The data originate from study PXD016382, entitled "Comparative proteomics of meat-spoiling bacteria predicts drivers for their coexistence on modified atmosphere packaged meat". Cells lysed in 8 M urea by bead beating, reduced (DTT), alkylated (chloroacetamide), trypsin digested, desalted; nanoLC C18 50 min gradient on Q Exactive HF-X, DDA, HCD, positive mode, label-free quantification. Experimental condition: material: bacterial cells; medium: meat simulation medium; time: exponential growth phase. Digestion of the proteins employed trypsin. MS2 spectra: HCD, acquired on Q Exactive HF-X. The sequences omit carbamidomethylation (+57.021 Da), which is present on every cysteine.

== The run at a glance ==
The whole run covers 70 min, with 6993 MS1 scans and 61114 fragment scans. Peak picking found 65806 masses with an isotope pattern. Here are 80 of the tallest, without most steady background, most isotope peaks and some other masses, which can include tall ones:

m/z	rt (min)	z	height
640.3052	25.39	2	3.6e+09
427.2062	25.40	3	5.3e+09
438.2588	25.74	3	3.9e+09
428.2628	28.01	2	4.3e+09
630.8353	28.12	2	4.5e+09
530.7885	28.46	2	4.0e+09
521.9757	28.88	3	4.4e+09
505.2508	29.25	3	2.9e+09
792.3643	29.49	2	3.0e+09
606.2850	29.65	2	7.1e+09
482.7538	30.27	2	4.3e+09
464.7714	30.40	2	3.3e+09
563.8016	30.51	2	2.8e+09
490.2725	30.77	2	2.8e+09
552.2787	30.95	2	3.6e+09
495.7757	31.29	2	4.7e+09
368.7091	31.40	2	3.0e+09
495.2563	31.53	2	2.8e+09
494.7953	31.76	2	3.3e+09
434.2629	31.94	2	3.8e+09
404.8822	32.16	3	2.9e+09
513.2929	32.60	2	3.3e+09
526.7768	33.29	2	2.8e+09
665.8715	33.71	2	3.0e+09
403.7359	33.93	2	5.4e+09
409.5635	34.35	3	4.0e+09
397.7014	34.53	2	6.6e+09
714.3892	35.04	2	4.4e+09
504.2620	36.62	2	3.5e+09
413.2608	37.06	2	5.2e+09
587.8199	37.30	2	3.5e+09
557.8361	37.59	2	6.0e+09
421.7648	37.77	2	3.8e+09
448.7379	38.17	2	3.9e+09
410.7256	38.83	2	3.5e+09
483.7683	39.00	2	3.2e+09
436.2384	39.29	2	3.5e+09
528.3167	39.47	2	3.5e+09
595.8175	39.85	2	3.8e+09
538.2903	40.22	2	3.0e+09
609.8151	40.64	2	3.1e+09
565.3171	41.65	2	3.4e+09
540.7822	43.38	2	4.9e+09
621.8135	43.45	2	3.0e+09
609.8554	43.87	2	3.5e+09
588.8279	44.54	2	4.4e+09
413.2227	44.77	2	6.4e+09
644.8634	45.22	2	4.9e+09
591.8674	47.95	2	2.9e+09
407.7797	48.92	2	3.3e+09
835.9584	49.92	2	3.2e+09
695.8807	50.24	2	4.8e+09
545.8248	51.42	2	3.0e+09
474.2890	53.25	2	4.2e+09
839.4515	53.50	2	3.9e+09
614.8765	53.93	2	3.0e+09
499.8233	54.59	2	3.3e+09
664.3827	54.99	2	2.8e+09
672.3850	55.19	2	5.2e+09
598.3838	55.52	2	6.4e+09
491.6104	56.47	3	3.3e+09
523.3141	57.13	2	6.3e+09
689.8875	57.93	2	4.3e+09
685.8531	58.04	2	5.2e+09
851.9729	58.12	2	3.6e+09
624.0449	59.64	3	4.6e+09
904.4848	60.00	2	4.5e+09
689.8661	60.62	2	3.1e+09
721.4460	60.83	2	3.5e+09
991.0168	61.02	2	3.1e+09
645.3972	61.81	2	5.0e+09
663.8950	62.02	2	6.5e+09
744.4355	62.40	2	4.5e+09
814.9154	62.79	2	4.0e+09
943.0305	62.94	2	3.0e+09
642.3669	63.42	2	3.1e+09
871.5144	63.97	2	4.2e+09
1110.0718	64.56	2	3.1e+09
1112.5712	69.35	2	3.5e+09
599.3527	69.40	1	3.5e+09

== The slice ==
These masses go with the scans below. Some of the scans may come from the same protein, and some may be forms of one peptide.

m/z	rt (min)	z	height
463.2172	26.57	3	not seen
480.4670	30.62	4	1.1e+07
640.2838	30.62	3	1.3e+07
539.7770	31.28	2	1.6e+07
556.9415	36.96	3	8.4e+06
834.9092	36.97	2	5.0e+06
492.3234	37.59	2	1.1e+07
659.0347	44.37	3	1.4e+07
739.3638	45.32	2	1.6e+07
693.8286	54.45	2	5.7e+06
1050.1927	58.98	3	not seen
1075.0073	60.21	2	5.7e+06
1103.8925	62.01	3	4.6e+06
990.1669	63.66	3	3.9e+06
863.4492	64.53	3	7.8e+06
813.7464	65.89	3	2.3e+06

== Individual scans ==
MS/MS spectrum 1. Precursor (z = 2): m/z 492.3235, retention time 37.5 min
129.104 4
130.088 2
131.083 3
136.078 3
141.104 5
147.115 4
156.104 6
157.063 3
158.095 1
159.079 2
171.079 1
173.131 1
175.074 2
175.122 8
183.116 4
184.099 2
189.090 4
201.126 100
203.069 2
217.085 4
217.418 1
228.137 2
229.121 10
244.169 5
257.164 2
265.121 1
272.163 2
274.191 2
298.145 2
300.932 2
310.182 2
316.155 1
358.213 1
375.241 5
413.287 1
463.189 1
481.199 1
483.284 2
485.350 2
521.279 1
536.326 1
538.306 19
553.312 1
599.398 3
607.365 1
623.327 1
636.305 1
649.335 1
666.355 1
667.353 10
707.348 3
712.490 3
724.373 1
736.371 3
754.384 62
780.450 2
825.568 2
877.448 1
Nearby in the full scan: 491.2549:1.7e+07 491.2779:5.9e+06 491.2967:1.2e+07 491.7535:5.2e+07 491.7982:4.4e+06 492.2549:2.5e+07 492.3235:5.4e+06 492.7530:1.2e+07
Interpretation: SALLNPLKK [90%]
From: 50S rRNA methyltransferase (CKN69_08565, A0A7Z8CY20)
Ion assignments: 129.104 is y1-H2O; 130.088 is y1-NH3; 131.083 is a2; 147.115 is y1; 159.079 is b2; 244.169 is a3; 272.163 is b3; 413.287 is y7^2; 485.350 is y4; 599.398 is y5; 825.568 is y7
Looks chimeric with: DISEYTVR, 2+, precursor 491.75. Ions: 175.122 is y1; 229.121 is b2; 274.191 is y2; 316.155 is b3; 375.241 is y3; 538.306 is y4; 667.353 is y5; 754.384 is y6

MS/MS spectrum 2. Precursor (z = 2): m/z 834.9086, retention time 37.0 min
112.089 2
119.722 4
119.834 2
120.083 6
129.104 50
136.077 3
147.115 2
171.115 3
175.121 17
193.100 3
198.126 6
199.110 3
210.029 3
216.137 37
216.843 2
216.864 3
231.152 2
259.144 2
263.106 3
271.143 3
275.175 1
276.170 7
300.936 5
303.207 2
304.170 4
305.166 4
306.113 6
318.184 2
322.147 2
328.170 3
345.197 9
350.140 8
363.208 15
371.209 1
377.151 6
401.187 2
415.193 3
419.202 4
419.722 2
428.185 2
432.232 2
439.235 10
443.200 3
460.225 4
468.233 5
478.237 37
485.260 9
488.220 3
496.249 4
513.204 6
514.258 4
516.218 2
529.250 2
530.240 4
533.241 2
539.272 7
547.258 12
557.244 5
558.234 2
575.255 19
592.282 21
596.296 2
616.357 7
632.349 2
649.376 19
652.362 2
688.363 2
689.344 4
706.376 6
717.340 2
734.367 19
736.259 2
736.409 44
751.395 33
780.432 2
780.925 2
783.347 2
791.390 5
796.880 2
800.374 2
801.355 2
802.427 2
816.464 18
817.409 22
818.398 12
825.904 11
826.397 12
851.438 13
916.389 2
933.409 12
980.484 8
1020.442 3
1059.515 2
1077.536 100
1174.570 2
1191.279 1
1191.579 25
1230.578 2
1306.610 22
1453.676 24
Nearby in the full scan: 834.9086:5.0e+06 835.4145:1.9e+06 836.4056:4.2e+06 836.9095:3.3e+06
Interpretation: SKFDNPEDSPIYTR [99%]
From: DNA-binding response regulator (CKN69_05540, A0A7Z8CYR8)
Ion assignments: 112.089 is immonium R-NH3; 120.083 is immonium F; 136.077 is immonium Y; 175.121 is y1; 198.126 is b2-H2O; 199.110 is b2-NH3; 216.137 is b2; 259.144 is y2-NH3; 263.106 is internal FD; 276.170 is y2; 345.197 is b3-H2O; 363.208 is b3; 377.151 is internal FDN; 439.235 is y3; 460.225 is b4-H2O; 478.237 is b4; 539.272 is y9^2; 575.255 is b5-NH3; 592.282 is b5; 596.296 is y10^2; 632.349 is y5-NH3; 649.376 is y5; 736.409 is y6; 791.390 is y13^2; 800.374 is b7-H2O; 801.355 is b7-NH3; 825.904 is p-H2O^2; 826.397 is p-NH3^2; 851.438 is y7; 916.389 is b8-NH3; 933.409 is b8; 980.484 is y8; 1020.442 is b9; 1077.536 is y9; 1191.579 is y10; 1230.578 is b11; 1306.610 is y11; 1453.676 is y12

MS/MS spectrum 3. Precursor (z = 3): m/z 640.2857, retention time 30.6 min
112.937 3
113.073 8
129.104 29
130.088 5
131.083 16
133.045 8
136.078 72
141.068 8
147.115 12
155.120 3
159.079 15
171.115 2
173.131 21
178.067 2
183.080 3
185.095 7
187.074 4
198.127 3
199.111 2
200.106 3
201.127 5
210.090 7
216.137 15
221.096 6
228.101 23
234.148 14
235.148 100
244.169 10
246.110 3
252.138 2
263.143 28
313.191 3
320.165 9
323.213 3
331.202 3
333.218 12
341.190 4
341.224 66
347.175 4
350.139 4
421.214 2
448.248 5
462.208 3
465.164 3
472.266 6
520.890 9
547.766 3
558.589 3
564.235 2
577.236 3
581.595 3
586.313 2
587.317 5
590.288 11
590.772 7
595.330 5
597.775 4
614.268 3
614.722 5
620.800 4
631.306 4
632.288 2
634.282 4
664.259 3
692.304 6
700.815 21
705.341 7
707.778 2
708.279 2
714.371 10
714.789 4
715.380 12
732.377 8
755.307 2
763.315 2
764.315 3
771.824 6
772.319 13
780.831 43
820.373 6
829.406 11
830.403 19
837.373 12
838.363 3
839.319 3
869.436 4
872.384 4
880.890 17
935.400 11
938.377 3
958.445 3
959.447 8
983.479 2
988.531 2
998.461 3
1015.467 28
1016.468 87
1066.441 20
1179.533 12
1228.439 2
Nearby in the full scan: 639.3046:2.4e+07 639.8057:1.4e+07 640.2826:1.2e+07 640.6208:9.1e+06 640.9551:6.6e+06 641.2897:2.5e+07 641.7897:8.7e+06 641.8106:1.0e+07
Interpretation: GTSLCCEQNHHFDVSK [99%]
From: 50S rRNA methyltransferase (CKN69_08565, A0A7Z8CY20)
Ion assignments: 129.104 is y1-H2O; 130.088 is y1-NH3; 131.083 is a2; 133.045 is immonium C(cam); 141.068 is b2-H2O; 147.115 is y1; 159.079 is b2; 216.137 is y2-H2O; 228.101 is b3-H2O; 234.148 is y2; 246.110 is b3; 333.218 is y3; 341.190 is b4-H2O; 448.248 is y4; 462.208 is internal TSLC; 547.766 is y9-NH3^2; 558.589 is y13^3; 620.800 is y10^2; 634.282 is p-H2O^3; 692.304 is y11-NH3^2; 700.815 is y11^2; 714.371 is y6-H2O; 732.377 is y6; 771.824 is y12-H2O^2; 772.319 is y12-NH3^2; 780.831 is y12^2; 837.373 is y13^2; 869.436 is y7; 872.384 is y14-NH3^2; 880.890 is y14^2; 983.479 is y8
Looks chimeric with: VYGEDGGQMPPK, 2+, precursor 639.30. Ions: 244.169 is y2; 263.143 is b2; 320.165 is b3; 341.224 is y3; 472.266 is y4; 564.235 is b5; 958.445 is y9; 1015.467 is y10

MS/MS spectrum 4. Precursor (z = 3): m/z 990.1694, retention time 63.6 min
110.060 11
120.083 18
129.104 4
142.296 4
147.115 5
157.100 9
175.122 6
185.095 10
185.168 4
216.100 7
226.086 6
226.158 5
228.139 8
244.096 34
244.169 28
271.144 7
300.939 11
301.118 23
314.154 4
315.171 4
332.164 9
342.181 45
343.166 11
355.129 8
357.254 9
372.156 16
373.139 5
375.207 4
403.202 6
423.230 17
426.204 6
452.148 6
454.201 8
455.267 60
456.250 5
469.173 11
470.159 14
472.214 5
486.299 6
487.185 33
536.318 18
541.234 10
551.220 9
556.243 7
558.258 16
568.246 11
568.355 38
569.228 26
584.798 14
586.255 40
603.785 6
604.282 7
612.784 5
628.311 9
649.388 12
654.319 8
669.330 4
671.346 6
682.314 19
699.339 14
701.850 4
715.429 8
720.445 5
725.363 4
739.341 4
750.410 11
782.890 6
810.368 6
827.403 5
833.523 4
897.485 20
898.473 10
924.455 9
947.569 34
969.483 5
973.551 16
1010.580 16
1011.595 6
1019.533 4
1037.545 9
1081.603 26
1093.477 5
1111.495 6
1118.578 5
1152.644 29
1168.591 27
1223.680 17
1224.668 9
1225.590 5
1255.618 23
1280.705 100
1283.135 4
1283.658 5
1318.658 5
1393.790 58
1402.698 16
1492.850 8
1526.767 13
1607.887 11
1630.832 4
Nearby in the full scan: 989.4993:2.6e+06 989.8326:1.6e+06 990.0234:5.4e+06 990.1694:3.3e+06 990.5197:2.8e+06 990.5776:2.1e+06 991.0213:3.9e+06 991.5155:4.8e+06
Interpretation: SPFASNQYDTLLN(+0.98)IFSPSNYQEFKR with an M+1 precursor [75%]; SPFASNQYDTLLNIFSPSNYQEFKR with an M+2 precursor [15%]
Either deamidation, or the instrument picked a heavier isotope.
From: 50S rRNA methyltransferase (CKN69_08565, A0A7Z8CY20)
Ion assignments for the first candidate: 120.083 is immonium F; 157.100 is a2; 175.122 is y1; 185.095 is b2; 314.154 is b3-H2O; 332.164 is b3; 375.207 is a4; 403.202 is b4; 584.798 is y9^2; 604.282 is b6; 628.311 is y10^2; 701.850 is y11^2; 1093.477 is b10-H2O; 1111.495 is b10; 1118.578 is y18^2; 1168.591 is y9; 1255.618 is y10; 1283.135 is y21^2; 1318.658 is y22^2; 1402.698 is y11

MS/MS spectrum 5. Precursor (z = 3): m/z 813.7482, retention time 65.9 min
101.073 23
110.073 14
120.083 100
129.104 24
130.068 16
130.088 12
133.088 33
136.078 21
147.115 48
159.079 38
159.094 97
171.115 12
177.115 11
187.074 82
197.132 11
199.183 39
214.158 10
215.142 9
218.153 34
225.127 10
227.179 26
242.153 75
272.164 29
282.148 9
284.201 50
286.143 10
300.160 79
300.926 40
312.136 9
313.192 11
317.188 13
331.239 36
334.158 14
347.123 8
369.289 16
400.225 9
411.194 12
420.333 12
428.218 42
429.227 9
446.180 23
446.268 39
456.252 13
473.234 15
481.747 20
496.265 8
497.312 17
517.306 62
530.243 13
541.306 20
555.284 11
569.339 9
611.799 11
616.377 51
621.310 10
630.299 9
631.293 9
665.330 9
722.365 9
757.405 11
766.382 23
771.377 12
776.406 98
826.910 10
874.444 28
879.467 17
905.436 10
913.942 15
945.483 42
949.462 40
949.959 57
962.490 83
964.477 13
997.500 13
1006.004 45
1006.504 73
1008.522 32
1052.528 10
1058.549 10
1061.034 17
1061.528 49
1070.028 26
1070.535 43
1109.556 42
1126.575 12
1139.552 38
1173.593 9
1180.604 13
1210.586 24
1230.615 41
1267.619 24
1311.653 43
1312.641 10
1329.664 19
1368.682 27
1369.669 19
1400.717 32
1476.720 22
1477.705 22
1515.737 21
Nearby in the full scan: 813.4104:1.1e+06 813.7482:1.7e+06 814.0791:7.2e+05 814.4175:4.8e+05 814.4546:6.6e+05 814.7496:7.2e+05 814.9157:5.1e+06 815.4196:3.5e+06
Interpretation: DAIQLASSHFTSAFWCVADLAK with an M+1 precursor [99%]
From: 50S rRNA methyltransferase (CKN69_08565, A0A7Z8CY20)
Ion assignments: 101.073 is immonium Q; 110.073 is immonium H; 120.083 is immonium F; 129.104 is y1-H2O; 130.088 is y1-NH3; 147.115 is y1; 159.079 is a2; 159.094 is immonium W; 171.115 is internal VA; 187.074 is b2; 214.158 is internal IQ-CO; 218.153 is y2; 242.153 is internal IQ; 272.164 is a3; 282.148 is b3-H2O; 286.143 is internal VAD; 300.160 is b3; 312.136 is internal SSH; 313.192 is internal AIQ; 331.239 is y3; 334.158 is internal FW; 347.123 is internal WC; 400.225 is a4; 411.194 is b4-NH3; 428.218 is b4; 446.180 is internal CVAD; 446.268 is y4; 473.234 is y8-NH3^2; 481.747 is y8^2; 517.306 is y5; 541.306 is b5; 555.284 is y9^2; 616.377 is y6; 621.310 is b12-NH3^2; 665.330 is b13^2; 776.406 is y7; 826.910 is y14^2; 905.436 is y16-NH3^2; 913.942 is y16^2; 949.462 is y17^2; 949.959 is y17^2 13C; 962.490 is y8; 997.500 is y18-NH3^2; 1006.004 is y18^2; 1006.504 is y18^2 13C; 1052.528 is b10-H2O; 1061.034 is y19-H2O^2; 1061.528 is y19-NH3^2; 1070.028 is y19^2; 1070.535 is b10; 1109.556 is y9; 1126.575 is y20^2; 1180.604 is y10; 1267.619 is y11; 1311.653 is b13-H2O; 1312.641 is b13-NH3; 1329.664 is b13; 1368.682 is y12; 1476.720 is b14; 1515.737 is y13

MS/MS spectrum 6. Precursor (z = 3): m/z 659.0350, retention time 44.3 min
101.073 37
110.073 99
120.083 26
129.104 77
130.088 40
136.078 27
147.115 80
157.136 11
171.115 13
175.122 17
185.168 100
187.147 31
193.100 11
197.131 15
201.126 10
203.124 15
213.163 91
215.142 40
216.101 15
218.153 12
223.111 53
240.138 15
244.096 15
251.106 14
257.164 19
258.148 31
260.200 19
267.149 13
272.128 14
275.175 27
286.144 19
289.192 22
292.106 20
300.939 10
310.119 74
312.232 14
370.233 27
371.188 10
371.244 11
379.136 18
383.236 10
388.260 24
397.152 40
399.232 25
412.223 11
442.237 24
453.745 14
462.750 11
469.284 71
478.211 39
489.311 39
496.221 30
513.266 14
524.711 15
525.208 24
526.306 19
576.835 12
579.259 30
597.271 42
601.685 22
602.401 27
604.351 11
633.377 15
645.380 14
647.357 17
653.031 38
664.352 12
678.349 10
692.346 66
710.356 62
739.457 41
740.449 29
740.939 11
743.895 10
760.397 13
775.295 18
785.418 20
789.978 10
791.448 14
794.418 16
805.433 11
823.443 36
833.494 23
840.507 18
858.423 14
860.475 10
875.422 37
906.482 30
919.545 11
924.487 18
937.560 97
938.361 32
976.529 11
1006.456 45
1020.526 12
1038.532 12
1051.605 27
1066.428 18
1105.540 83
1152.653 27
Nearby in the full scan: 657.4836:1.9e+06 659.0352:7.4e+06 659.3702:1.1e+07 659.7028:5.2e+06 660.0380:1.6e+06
Interpretation: DGHSVTILTNPTHITIQK [99%]
From: DNA-binding response regulator (CKN69_05540, A0A7Z8CYR8)
Ion assignments: 101.073 is immonium Q; 110.073 is immonium H; 129.104 is y1-H2O; 130.088 is y1-NH3; 147.115 is y1; 187.147 is internal TI-CO; 197.131 is internal TI-H2O; 201.126 is internal VT; 215.142 is internal TI; 216.101 is internal TN; 257.164 is y2-H2O; 258.148 is y2-NH3; 275.175 is y2; 292.106 is b3-H2O; 310.119 is b3; 370.233 is y6^2; 388.260 is y3; 397.152 is b4; 412.223 is b8^2; 453.745 is b9-H2O^2; 462.750 is b9^2; 469.284 is y8^2; 478.211 is b5-H2O; 489.311 is y4; 496.221 is b5; 526.306 is y9^2; 576.835 is y10^2; 579.259 is b6-H2O; 597.271 is b6; 601.685 is y16^3; 602.401 is y5; 633.377 is y11^2; 653.031 is p-H2O^3; 678.349 is b13-H2O^2; 692.346 is b7-H2O; 710.356 is b7; 739.457 is y6; 743.895 is b14^2; 785.418 is b15-H2O^2; 789.978 is y14^2; 794.418 is b15^2; 805.433 is b8-H2O; 823.443 is b8; 833.494 is y15^2; 840.507 is y7; 906.482 is b9-H2O; 919.545 is y8-H2O; 924.487 is b9; 937.560 is y8; 1020.526 is b10-H2O; 1038.532 is b10; 1051.605 is y9; 1152.653 is y10

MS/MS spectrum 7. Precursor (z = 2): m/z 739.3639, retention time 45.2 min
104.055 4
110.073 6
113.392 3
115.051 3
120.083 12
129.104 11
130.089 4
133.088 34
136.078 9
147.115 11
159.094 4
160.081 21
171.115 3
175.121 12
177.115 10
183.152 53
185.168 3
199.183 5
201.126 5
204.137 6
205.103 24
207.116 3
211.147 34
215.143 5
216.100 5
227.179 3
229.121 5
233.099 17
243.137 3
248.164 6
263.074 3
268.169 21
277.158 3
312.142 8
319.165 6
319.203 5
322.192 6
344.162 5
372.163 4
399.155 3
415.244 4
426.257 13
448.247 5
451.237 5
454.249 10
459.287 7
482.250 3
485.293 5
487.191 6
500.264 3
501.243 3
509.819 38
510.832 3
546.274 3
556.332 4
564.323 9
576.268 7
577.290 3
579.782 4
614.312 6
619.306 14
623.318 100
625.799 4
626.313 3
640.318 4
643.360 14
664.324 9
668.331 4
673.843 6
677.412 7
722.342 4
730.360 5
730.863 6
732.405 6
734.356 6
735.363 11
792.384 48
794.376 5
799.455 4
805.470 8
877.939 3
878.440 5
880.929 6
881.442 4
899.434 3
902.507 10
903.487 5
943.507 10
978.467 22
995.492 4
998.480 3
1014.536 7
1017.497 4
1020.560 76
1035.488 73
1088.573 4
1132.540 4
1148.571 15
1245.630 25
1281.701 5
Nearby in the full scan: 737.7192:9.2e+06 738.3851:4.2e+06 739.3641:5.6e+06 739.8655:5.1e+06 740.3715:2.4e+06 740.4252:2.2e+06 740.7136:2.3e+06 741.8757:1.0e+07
Interpretation: MTPLGWGASEEATK [99%]
From: 50S rRNA methyltransferase (CKN69_08565, A0A7Z8CY20)
Ion assignments: 104.055 is immonium M; 129.104 is y1-H2O; 130.089 is y1-NH3; 147.115 is y1; 159.094 is immonium W; 205.103 is a2; 216.100 is internal GAS; 233.099 is b2; 248.164 is y2; 268.169 is internal PLG; 312.142 is b3-H2O; 319.203 is y3; 448.247 is y4; 454.249 is internal PLGW; 482.250 is b5-H2O; 500.264 is b5; 577.290 is y5; 614.312 is y12-H2O^2; 623.318 is y12^2; 664.324 is y6; 668.331 is b6-H2O; 673.843 is y13^2; 730.360 is p-H2O^2; 730.863 is p-H2O^2 13C; 735.363 is y7; 792.384 is y8; 978.467 is y9; 1035.488 is y10; 1148.571 is y11; 1245.630 is y12

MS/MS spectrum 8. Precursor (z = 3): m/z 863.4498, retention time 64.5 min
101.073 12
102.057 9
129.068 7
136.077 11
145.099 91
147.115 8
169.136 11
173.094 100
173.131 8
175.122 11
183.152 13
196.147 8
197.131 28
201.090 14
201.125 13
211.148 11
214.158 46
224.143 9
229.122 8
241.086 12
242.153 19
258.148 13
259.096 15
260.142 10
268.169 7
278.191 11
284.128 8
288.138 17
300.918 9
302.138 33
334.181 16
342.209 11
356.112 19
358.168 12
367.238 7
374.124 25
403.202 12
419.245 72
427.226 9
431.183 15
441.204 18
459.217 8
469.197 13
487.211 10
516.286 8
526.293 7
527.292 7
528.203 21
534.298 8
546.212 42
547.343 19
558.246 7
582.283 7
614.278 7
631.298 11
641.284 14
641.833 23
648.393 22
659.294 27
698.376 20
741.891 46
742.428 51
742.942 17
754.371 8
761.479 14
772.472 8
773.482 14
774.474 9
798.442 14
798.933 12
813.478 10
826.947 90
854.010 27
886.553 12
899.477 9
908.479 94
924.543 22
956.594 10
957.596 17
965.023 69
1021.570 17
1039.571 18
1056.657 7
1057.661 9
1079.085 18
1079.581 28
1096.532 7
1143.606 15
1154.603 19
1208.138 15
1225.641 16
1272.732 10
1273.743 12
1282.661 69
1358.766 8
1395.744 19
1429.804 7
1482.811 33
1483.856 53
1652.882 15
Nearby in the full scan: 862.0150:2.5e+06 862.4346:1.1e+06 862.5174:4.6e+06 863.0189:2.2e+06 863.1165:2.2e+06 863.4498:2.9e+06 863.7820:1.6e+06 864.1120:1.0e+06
Interpretation: TAEEDILYGLSLGADDYLTKPFR with an M+1 precursor [99%]
From: DNA-binding response regulator (CKN69_05540, A0A7Z8CYR8)
Ion assignments: 101.073 is internal GA-CO; 102.057 is immonium E; 129.068 is internal GA; 136.077 is immonium Y; 145.099 is a2; 173.094 is b2; 173.131 is internal LS-CO; 175.122 is y1; 201.090 is internal AE; 201.125 is internal LS; 229.122 is internal DI; 241.086 is internal EE-H2O; 242.153 is internal LGA; 258.148 is internal GLS; 259.096 is internal EE; 284.128 is b3-H2O; 302.138 is b3; 334.181 is internal LYG; 342.209 is internal DIL; 356.112 is internal EED-H2O; 358.168 is internal EDI; 374.124 is internal EED; 419.245 is y3; 431.183 is b4; 487.211 is internal EEDI; 528.203 is b5-H2O; 546.212 is b5; 547.343 is y4; 631.298 is a6; 641.284 is b6-H2O; 641.833 is y11^2; 648.393 is y5; 659.294 is b6; 698.376 is y12^2; 741.891 is y13^2; 754.371 is b7-H2O; 761.479 is y6; 798.442 is y14^2; 826.947 is y15^2; 899.477 is y16-H2O^2; 908.479 is y16^2; 924.543 is y7; 965.023 is y17^2; 1021.570 is y18^2; 1039.571 is y8; 1079.085 is y19^2; 1079.581 is y19^2 13C; 1143.606 is y20^2; 1154.603 is y9; 1208.138 is y21^2; 1225.641 is y10; 1282.661 is y11; 1395.744 is y12; 1652.882 is y15

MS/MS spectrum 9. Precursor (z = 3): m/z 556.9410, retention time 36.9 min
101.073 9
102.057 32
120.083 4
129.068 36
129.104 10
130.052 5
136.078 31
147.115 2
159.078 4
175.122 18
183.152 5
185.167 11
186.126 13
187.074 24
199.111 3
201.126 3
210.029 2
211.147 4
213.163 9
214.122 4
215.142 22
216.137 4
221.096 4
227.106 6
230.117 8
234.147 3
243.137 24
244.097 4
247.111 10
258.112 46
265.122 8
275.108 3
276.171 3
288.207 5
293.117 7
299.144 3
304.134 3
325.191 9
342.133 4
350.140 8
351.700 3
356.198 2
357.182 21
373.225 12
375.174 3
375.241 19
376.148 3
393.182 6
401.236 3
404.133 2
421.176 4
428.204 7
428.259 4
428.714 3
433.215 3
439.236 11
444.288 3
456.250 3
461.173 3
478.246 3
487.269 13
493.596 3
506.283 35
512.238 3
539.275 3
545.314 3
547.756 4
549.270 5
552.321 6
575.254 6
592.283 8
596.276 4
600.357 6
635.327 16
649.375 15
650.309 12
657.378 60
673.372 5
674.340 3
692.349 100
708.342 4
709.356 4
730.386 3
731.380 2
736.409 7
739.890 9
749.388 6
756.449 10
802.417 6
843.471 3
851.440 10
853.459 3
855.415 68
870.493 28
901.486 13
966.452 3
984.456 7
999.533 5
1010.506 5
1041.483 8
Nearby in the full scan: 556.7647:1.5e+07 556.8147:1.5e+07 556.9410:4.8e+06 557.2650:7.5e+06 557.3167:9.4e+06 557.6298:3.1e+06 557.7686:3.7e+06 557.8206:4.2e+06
The same neutral mass as scan 2, in a different charge state and at about the same time. Recurring here: that scan's b5, y1, y2, y3, y5, y6, y7 and y9^2.
Interpretation: SKFDNPEDSPIYTR [90%]
From: DNA-binding response regulator (CKN69_05540, A0A7Z8CYR8)
Ion assignments: 102.057 is immonium E; 120.083 is immonium F; 136.078 is immonium Y; 175.122 is y1; 199.111 is b2-NH3; 216.137 is b2; 276.171 is y2; 325.191 is y5^2; 439.236 is y3; 539.275 is y9^2; 552.321 is y4; 575.254 is b5-NH3; 592.283 is b5; 649.375 is y5; 736.409 is y6; 851.440 is y7
Looks chimeric with: AGEYGEMSIR, 2+, precursor 556.76. Ions: 129.068 is b2; 258.112 is b3; 288.207 is y2; 375.241 is y3; 421.176 is b4; 506.283 is y4; 635.327 is y5; 692.349 is y6; 855.415 is y7; 984.456 is y8; 1041.483 is y9

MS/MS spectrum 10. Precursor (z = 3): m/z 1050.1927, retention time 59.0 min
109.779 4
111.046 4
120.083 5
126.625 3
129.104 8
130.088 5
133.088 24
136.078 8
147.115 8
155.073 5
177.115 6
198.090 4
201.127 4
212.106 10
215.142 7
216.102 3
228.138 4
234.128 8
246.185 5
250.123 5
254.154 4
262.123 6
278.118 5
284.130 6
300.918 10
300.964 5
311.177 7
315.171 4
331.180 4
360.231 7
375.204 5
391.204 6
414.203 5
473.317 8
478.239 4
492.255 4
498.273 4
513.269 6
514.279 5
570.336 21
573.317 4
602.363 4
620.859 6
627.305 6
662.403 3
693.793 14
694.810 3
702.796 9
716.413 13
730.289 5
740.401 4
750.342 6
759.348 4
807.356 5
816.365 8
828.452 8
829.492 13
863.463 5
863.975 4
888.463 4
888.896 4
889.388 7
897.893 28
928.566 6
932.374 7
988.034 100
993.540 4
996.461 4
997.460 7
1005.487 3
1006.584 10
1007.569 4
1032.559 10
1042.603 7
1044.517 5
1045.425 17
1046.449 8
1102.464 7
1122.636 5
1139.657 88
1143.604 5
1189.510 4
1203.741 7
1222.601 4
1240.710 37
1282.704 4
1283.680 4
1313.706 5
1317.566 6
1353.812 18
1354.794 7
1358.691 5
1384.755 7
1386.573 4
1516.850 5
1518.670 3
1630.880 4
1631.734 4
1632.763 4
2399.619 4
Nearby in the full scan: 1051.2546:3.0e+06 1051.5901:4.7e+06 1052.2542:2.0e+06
Interpretation: NFDSEHSDIGSQSLNYLTPNVLNELNVK with an M+1 precursor [99%]
From: Sulfatase N-terminal domain-containing protein (CKN69_00175, A0A7Z8G5N4)
Ion assignments: 120.083 is immonium F; 129.104 is y1-H2O; 130.088 is y1-NH3; 136.078 is immonium Y; 147.115 is y1; 234.128 is a2; 246.185 is y2; 262.123 is b2; 311.177 is internal PNV; 315.171 is internal SLN; 360.231 is y3; 391.204 is internal LNY; 473.317 is y4; 478.239 is internal SLNY; 492.255 is internal NYLT; 570.336 is y10^2; 602.363 is y5; 620.859 is y11^2; 693.793 is b13-H2O^2; 702.796 is b13^2; 716.413 is y6; 730.289 is b6; 750.342 is b14-H2O^2; 759.348 is b14^2; 807.356 is b15-H2O^2; 816.365 is b15^2; 829.492 is y7; 863.975 is y15-NH3^2; 888.896 is b16-H2O^2; 889.388 is b16-NH3^2; 897.893 is b16^2; 928.566 is y8; 996.461 is b18-NH3^2; 1042.603 is y9; 1045.425 is b9; 1102.464 is b10; 1122.636 is y10-NH3; 1139.657 is y10; 1189.510 is b11; 1240.710 is y11; 1317.566 is b12; 1353.812 is y12; 1386.573 is b13-H2O; 1516.850 is y13; 1631.734 is b15

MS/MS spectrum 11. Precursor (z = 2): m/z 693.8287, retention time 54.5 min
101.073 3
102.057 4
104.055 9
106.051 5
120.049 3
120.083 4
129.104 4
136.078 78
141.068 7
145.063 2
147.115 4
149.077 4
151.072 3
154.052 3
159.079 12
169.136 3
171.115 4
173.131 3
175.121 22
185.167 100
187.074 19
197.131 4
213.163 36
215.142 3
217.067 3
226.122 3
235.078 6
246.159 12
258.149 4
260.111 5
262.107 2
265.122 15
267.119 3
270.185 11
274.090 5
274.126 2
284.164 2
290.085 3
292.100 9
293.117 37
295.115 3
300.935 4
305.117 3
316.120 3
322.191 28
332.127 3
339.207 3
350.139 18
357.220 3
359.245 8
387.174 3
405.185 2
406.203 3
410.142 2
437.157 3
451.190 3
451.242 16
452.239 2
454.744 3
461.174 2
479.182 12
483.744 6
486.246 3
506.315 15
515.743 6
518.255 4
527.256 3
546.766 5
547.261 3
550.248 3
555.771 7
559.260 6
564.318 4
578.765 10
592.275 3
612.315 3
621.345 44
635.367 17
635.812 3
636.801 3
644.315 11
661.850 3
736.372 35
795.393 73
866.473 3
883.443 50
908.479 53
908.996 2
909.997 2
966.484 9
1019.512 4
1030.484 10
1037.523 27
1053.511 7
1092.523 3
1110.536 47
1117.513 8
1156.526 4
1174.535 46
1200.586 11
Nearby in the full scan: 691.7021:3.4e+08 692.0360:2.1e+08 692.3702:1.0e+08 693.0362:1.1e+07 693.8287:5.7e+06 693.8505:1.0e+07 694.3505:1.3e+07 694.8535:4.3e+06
Interpretation: GEYEICEFLAR [99%]
From: DNA-binding response regulator (CKN69_05540, A0A7Z8CYR8)
Ion assignments: 102.057 is immonium E; 120.083 is immonium F; 136.078 is immonium Y; 159.079 is a2; 175.121 is y1; 187.074 is b2; 246.159 is y2; 332.127 is b3-H2O; 350.139 is b3; 359.245 is y3; 406.203 is internal YEI; 437.157 is internal CEF; 451.190 is a4; 454.744 is y7^2; 461.174 is b4-H2O; 479.182 is b4; 506.315 is y4; 592.275 is b5; 795.393 is y6; 908.479 is y7; 1019.512 is y8-H2O; 1037.523 is y8; 1200.586 is y9
Looks chimeric with: VLGSM(+15.99)FDGIEFR, 2+, precursor 693.85. Ions: 213.163 is b2; 270.185 is b3; 322.191 is y2; 357.220 is b4; 564.318 is y4; 621.345 is y5; 736.372 is y6; 883.443 is y7; 1030.484 is y8; 1117.513 is y9; 1174.535 is y10

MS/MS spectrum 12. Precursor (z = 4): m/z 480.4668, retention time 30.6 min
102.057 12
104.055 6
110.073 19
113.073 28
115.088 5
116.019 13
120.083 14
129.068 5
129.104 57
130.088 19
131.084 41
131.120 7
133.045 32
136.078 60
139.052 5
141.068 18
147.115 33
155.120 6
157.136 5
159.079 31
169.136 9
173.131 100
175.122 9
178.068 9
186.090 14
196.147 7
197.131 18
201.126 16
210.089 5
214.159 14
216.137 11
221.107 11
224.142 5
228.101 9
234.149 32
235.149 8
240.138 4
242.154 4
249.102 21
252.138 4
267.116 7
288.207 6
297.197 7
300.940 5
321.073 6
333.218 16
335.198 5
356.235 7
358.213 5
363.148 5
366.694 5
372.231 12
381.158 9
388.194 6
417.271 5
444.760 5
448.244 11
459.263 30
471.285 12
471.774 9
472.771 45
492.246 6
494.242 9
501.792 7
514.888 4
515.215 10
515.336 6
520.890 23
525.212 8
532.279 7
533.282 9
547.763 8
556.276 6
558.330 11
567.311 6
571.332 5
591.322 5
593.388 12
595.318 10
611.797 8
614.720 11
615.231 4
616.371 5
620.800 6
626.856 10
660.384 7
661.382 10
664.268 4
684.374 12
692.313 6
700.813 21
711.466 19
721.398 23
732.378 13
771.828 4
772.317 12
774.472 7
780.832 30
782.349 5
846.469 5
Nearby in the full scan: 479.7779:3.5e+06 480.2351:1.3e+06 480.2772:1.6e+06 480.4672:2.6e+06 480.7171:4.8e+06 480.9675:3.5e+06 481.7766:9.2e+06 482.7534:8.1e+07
Same neutral mass as scan 3, at another charge and at about the same time. The peaks in common include scan 3's y1, y2, y3, y4, y6, y10^2, y11^2 and y12^2.
Interpretation: GTSLCCEQNHHFDVSK [99%]
From: 50S rRNA methyltransferase (CKN69_08565, A0A7Z8CY20)
Ion assignments: 102.057 is immonium E; 110.073 is immonium H; 120.083 is immonium F; 129.104 is y1-H2O; 130.088 is y1-NH3; 131.084 is a2; 133.045 is immonium C(cam); 141.068 is b2-H2O; 147.115 is y1; 159.079 is b2; 216.137 is y2-H2O; 228.101 is b3-H2O; 234.149 is y2; 333.218 is y3; 366.694 is y6^2; 448.244 is y4; 492.246 is y8^2; 520.890 is y12^3; 547.763 is y9-NH3^2; 556.276 is y9^2; 595.318 is y5; 611.797 is y10-H2O^2; 620.800 is y10^2; 700.813 is y11^2; 732.378 is y6; 771.828 is y12-H2O^2; 772.317 is y12-NH3^2; 780.832 is y12^2

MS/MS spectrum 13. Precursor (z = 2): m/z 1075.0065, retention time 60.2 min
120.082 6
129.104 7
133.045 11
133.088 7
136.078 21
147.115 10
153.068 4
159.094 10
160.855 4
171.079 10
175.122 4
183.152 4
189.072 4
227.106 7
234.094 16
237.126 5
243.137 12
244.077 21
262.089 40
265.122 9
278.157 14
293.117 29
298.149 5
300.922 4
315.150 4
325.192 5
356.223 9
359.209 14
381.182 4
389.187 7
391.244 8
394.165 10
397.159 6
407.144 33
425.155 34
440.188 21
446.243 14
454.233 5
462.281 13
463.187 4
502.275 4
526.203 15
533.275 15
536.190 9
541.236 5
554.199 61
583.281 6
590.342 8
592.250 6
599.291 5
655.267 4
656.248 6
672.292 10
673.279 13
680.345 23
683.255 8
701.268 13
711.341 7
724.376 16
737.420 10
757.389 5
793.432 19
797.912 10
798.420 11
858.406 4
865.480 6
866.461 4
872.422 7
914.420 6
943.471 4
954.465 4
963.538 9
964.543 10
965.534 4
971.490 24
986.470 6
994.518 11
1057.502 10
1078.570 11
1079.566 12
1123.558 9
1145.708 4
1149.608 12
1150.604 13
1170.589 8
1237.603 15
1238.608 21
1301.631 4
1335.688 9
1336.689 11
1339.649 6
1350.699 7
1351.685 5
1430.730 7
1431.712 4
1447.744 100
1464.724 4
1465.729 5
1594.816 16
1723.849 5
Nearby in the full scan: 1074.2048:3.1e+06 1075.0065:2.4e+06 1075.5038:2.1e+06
Interpretation: CTYEFPLNEEQFQALMK with an M+1 precursor [99%]
From: 50S rRNA methyltransferase (CKN69_08565, A0A7Z8CY20)
Ion assignments: 120.082 is immonium F; 129.104 is y1-H2O; 133.045 is a1; 136.078 is immonium Y; 147.115 is y1; 234.094 is a2; 237.126 is internal TY-CO; 244.077 is b2-H2O; 262.089 is b2; 265.122 is internal TY; 278.157 is y2; 293.117 is internal YE; 325.192 is internal PLN; 391.244 is y3; 394.165 is internal TYE; 397.159 is a3; 407.144 is b3-H2O; 425.155 is b3; 440.188 is internal YEF; 454.233 is internal PLNE; 462.281 is y4; 526.203 is a4; 536.190 is b4-H2O; 541.236 is internal TYEF; 554.199 is b4; 583.281 is internal PLNEE; 590.342 is y5; 673.279 is a5; 683.255 is b5-H2O; 701.268 is b5; 711.341 is internal PLNEEQ; 724.376 is y12^2; 797.912 is y13^2; 798.420 is y13^2 13C; 865.480 is y7; 994.518 is y8; 1123.558 is y9; 1237.603 is y10; 1238.608 is y10 13C; 1350.699 is y11; 1430.730 is y12-NH3; 1447.744 is y12; 1594.816 is y13; 1723.849 is y14

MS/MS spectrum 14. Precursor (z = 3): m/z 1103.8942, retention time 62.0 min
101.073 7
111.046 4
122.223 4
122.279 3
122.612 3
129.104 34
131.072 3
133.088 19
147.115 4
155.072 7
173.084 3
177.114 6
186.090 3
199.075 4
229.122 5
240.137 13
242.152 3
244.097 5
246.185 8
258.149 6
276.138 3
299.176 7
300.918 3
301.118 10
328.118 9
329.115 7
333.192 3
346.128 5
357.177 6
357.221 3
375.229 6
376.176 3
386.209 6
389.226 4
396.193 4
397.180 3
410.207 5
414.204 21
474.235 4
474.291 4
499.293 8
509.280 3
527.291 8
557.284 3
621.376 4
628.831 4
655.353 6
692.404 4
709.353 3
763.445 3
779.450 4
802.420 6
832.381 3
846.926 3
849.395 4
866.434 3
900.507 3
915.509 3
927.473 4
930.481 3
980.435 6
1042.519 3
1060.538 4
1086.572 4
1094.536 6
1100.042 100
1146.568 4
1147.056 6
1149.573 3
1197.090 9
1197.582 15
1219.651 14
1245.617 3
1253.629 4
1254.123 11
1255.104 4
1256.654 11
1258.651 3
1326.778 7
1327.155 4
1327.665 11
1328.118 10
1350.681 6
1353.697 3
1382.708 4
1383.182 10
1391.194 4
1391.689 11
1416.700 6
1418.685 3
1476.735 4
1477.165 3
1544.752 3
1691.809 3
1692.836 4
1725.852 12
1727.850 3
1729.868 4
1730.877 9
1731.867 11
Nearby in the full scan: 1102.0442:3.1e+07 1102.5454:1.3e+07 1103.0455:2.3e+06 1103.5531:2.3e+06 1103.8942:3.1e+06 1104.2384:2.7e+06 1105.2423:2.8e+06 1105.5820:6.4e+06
Interpretation: IDQGIQFLTNNMQLFQCPVCHAAFVEVK with an M+2 precursor [60%]; IDQGIQFLTNN(+0.98)MQLFQCPVCHAAFVEVK with an M+1 precursor [20%]; IDQGIQFLTN(+0.98)NMQLFQCPVCHAAFVEVK with an M+1 precursor [15%]
Either deamidation, or the instrument picked a heavier isotope.
From: 50S rRNA methyltransferase (CKN69_08565, A0A7Z8CY20)
Ion assignments for the first candidate: 101.073 is immonium Q; 129.104 is y1-H2O; 147.115 is y1; 229.122 is b2; 246.185 is y2; 299.176 is internal QGI; 301.118 is internal DQG; 357.177 is b3; 357.221 is y3-H2O; 375.229 is y3; 386.209 is a4; 389.226 is internal IQF; 396.193 is b4-H2O; 397.180 is b4-NH3; 414.204 is b4; 474.291 is y4; 499.293 is a5; 509.280 is b5-H2O; 527.291 is b5; 621.376 is y5; 628.831 is y11^2; 655.353 is b6; 692.404 is y6; 763.445 is y7; 802.420 is b7; 900.507 is y8; 915.509 is b8; 1042.519 is y9-H2O; 1060.538 is y9; 1146.568 is y19^2; 1197.090 is y20^2; 1197.582 is y20^2 13C; 1253.629 is y21^2; 1254.123 is y21^2 13C; 1256.654 is y11; 1327.155 is y22^2; 1327.665 is y22^2 13C; 1391.194 is y23^2; 1391.689 is y23^2 13C; 1416.700 is y12; 1544.752 is y13; 1691.809 is y14

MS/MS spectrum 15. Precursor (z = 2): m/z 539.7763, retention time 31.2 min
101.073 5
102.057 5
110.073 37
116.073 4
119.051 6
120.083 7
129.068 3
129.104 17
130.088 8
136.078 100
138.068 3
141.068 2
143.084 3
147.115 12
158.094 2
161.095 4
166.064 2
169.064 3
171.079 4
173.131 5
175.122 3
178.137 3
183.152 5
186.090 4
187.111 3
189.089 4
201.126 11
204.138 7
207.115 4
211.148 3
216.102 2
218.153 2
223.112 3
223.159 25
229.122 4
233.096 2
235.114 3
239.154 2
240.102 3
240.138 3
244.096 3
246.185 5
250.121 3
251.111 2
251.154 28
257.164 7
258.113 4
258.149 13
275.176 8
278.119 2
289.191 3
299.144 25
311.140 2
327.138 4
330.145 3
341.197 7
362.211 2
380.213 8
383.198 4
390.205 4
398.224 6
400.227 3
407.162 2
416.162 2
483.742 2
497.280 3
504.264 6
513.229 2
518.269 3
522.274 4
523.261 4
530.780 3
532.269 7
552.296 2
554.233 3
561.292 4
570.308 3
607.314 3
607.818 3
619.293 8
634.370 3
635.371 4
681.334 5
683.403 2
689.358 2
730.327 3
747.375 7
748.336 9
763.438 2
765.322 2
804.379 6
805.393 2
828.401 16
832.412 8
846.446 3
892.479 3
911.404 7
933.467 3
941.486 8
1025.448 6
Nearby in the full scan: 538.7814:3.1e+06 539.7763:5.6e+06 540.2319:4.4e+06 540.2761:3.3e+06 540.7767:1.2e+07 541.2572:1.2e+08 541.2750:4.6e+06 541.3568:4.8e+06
Interpretation: HLFYQDQK [99%]
From: 50S rRNA methyltransferase (CKN69_08565, A0A7Z8CY20)
Ion assignments: 101.073 is immonium Q; 110.073 is immonium H; 120.083 is immonium F; 129.104 is y1-H2O; 130.088 is y1-NH3; 136.078 is immonium Y; 147.115 is y1; 216.102 is internal QD-CO; 223.159 is a2; 244.096 is internal QD; 251.154 is b2; 257.164 is y2-H2O; 258.149 is y2-NH3; 275.176 is y2; 380.213 is b3-H2O; 390.205 is y3; 398.224 is b3; 407.162 is internal YQD; 518.269 is y4; 554.233 is internal FYQD; 561.292 is b4; 681.334 is y5; 689.358 is b5; 804.379 is b6; 828.401 is y6; 941.486 is y7

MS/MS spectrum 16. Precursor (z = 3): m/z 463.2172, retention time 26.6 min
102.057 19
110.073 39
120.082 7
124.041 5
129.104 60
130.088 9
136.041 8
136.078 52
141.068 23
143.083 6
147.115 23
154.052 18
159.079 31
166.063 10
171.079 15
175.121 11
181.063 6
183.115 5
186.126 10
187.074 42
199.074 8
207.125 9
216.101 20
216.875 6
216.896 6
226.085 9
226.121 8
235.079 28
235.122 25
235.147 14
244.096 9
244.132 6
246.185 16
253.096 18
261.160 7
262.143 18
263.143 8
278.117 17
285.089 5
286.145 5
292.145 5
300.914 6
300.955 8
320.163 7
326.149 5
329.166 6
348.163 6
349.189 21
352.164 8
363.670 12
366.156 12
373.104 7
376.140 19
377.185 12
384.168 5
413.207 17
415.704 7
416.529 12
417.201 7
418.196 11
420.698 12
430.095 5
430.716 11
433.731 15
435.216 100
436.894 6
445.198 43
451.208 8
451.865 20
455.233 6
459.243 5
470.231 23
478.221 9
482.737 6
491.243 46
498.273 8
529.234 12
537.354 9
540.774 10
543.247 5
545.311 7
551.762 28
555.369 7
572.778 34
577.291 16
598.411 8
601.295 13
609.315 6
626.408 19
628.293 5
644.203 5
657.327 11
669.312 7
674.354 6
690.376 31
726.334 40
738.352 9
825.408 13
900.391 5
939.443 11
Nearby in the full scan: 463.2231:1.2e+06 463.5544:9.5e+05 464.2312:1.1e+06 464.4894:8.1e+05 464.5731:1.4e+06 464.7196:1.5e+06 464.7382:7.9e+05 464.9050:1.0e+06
Interpretation: NEYDKEM(+15.99)LSSR [99%]
From: 50S rRNA methyltransferase (CKN69_08565, A0A7Z8CY20)
Ion assignments: 102.057 is immonium E; 136.078 is immonium Y; 175.121 is y1; 216.101 is a2; 226.085 is b2-H2O; 244.096 is b2; 349.189 is y3; 433.731 is y7^2; 459.243 is y8-CH4SO^2; 482.737 is y8-NH3^2; 491.243 is y8^2; 540.774 is y9-CH4SO^2; 545.311 is y5-CH4SO; 572.778 is y9^2; 609.315 is y5; 628.293 is y10-H2O^2; 674.354 is y6-CH4SO; 738.352 is y6
Looks chimeric with: SM(+15.99)LVTDDK, 2+, precursor 462.73. Ions: 147.115 is y1; 235.079 is b2; 262.143 is y2; 348.163 is b3; 478.221 is y4; 577.291 is y5; 690.376 is y6

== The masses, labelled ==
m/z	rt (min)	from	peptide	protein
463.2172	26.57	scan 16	NEYDKEM(+15.99)LSSR	50S rRNA methyltransferase (A0A7Z8CY20)
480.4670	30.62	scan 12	GTSLCCEQNHHFDVSK	50S rRNA methyltransferase (A0A7Z8CY20)
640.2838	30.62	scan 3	GTSLCCEQNHHFDVSK	50S rRNA methyltransferase (A0A7Z8CY20)
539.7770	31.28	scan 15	HLFYQDQK	50S rRNA methyltransferase (A0A7Z8CY20)
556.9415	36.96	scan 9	SKFDNPEDSPIYTR	DNA-binding response regulator (A0A7Z8CYR8)
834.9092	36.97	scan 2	SKFDNPEDSPIYTR	DNA-binding response regulator (A0A7Z8CYR8)
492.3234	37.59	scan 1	SALLNPLKK	50S rRNA methyltransferase (A0A7Z8CY20)
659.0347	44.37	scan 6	DGHSVTILTNPTHITIQK	DNA-binding response regulator (A0A7Z8CYR8)
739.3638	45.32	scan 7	MTPLGWGASEEATK	50S rRNA methyltransferase (A0A7Z8CY20)
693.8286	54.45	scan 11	GEYEICEFLAR	DNA-binding response regulator (A0A7Z8CYR8)
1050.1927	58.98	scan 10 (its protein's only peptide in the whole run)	NFDSEHSDIGSQSLNYLTPNVLNELNVK with an M+1 precursor	Sulfatase N-terminal domain-containing protein (A0A7Z8G5N4) (rests on one peptide)
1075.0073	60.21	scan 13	CTYEFPLNEEQFQALMK with an M+1 precursor	50S rRNA methyltransferase (A0A7Z8CY20)
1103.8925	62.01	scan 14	IDQGIQFLTNNMQLFQCPVCHAAFVEVK with an M+2 precursor (uncertain)	50S rRNA methyltransferase (A0A7Z8CY20)
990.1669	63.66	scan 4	SPFASNQYDTLLN(+0.98)IFSPSNYQEFKR with an M+1 precursor (uncertain)	50S rRNA methyltransferase (A0A7Z8CY20)
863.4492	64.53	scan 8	TAEEDILYGLSLGADDYLTKPFR with an M+1 precursor	DNA-binding response regulator (A0A7Z8CYR8)
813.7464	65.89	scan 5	DAIQLASSHFTSAFWCVADLAK with an M+1 precursor	50S rRNA methyltransferase (A0A7Z8CY20)

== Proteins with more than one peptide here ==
- Scans 1, 3, 4, 5, 7, 12, 13, 14, 15 and 16: 9 peptides of 50S rRNA methyltransferase (CKN69_08565, A0A7Z8CY20). These scans cover residues 4-47, 60-70, 129-175, 198-205 and 231-270 of its 285 residues.
- Scans 2, 6, 8, 9 and 11: 4 peptides of DNA-binding response regulator (CKN69_05540, A0A7Z8CYR8). These scans cover residues 24-41, 81-103, 152-162 and 198-211 of its 219 residues.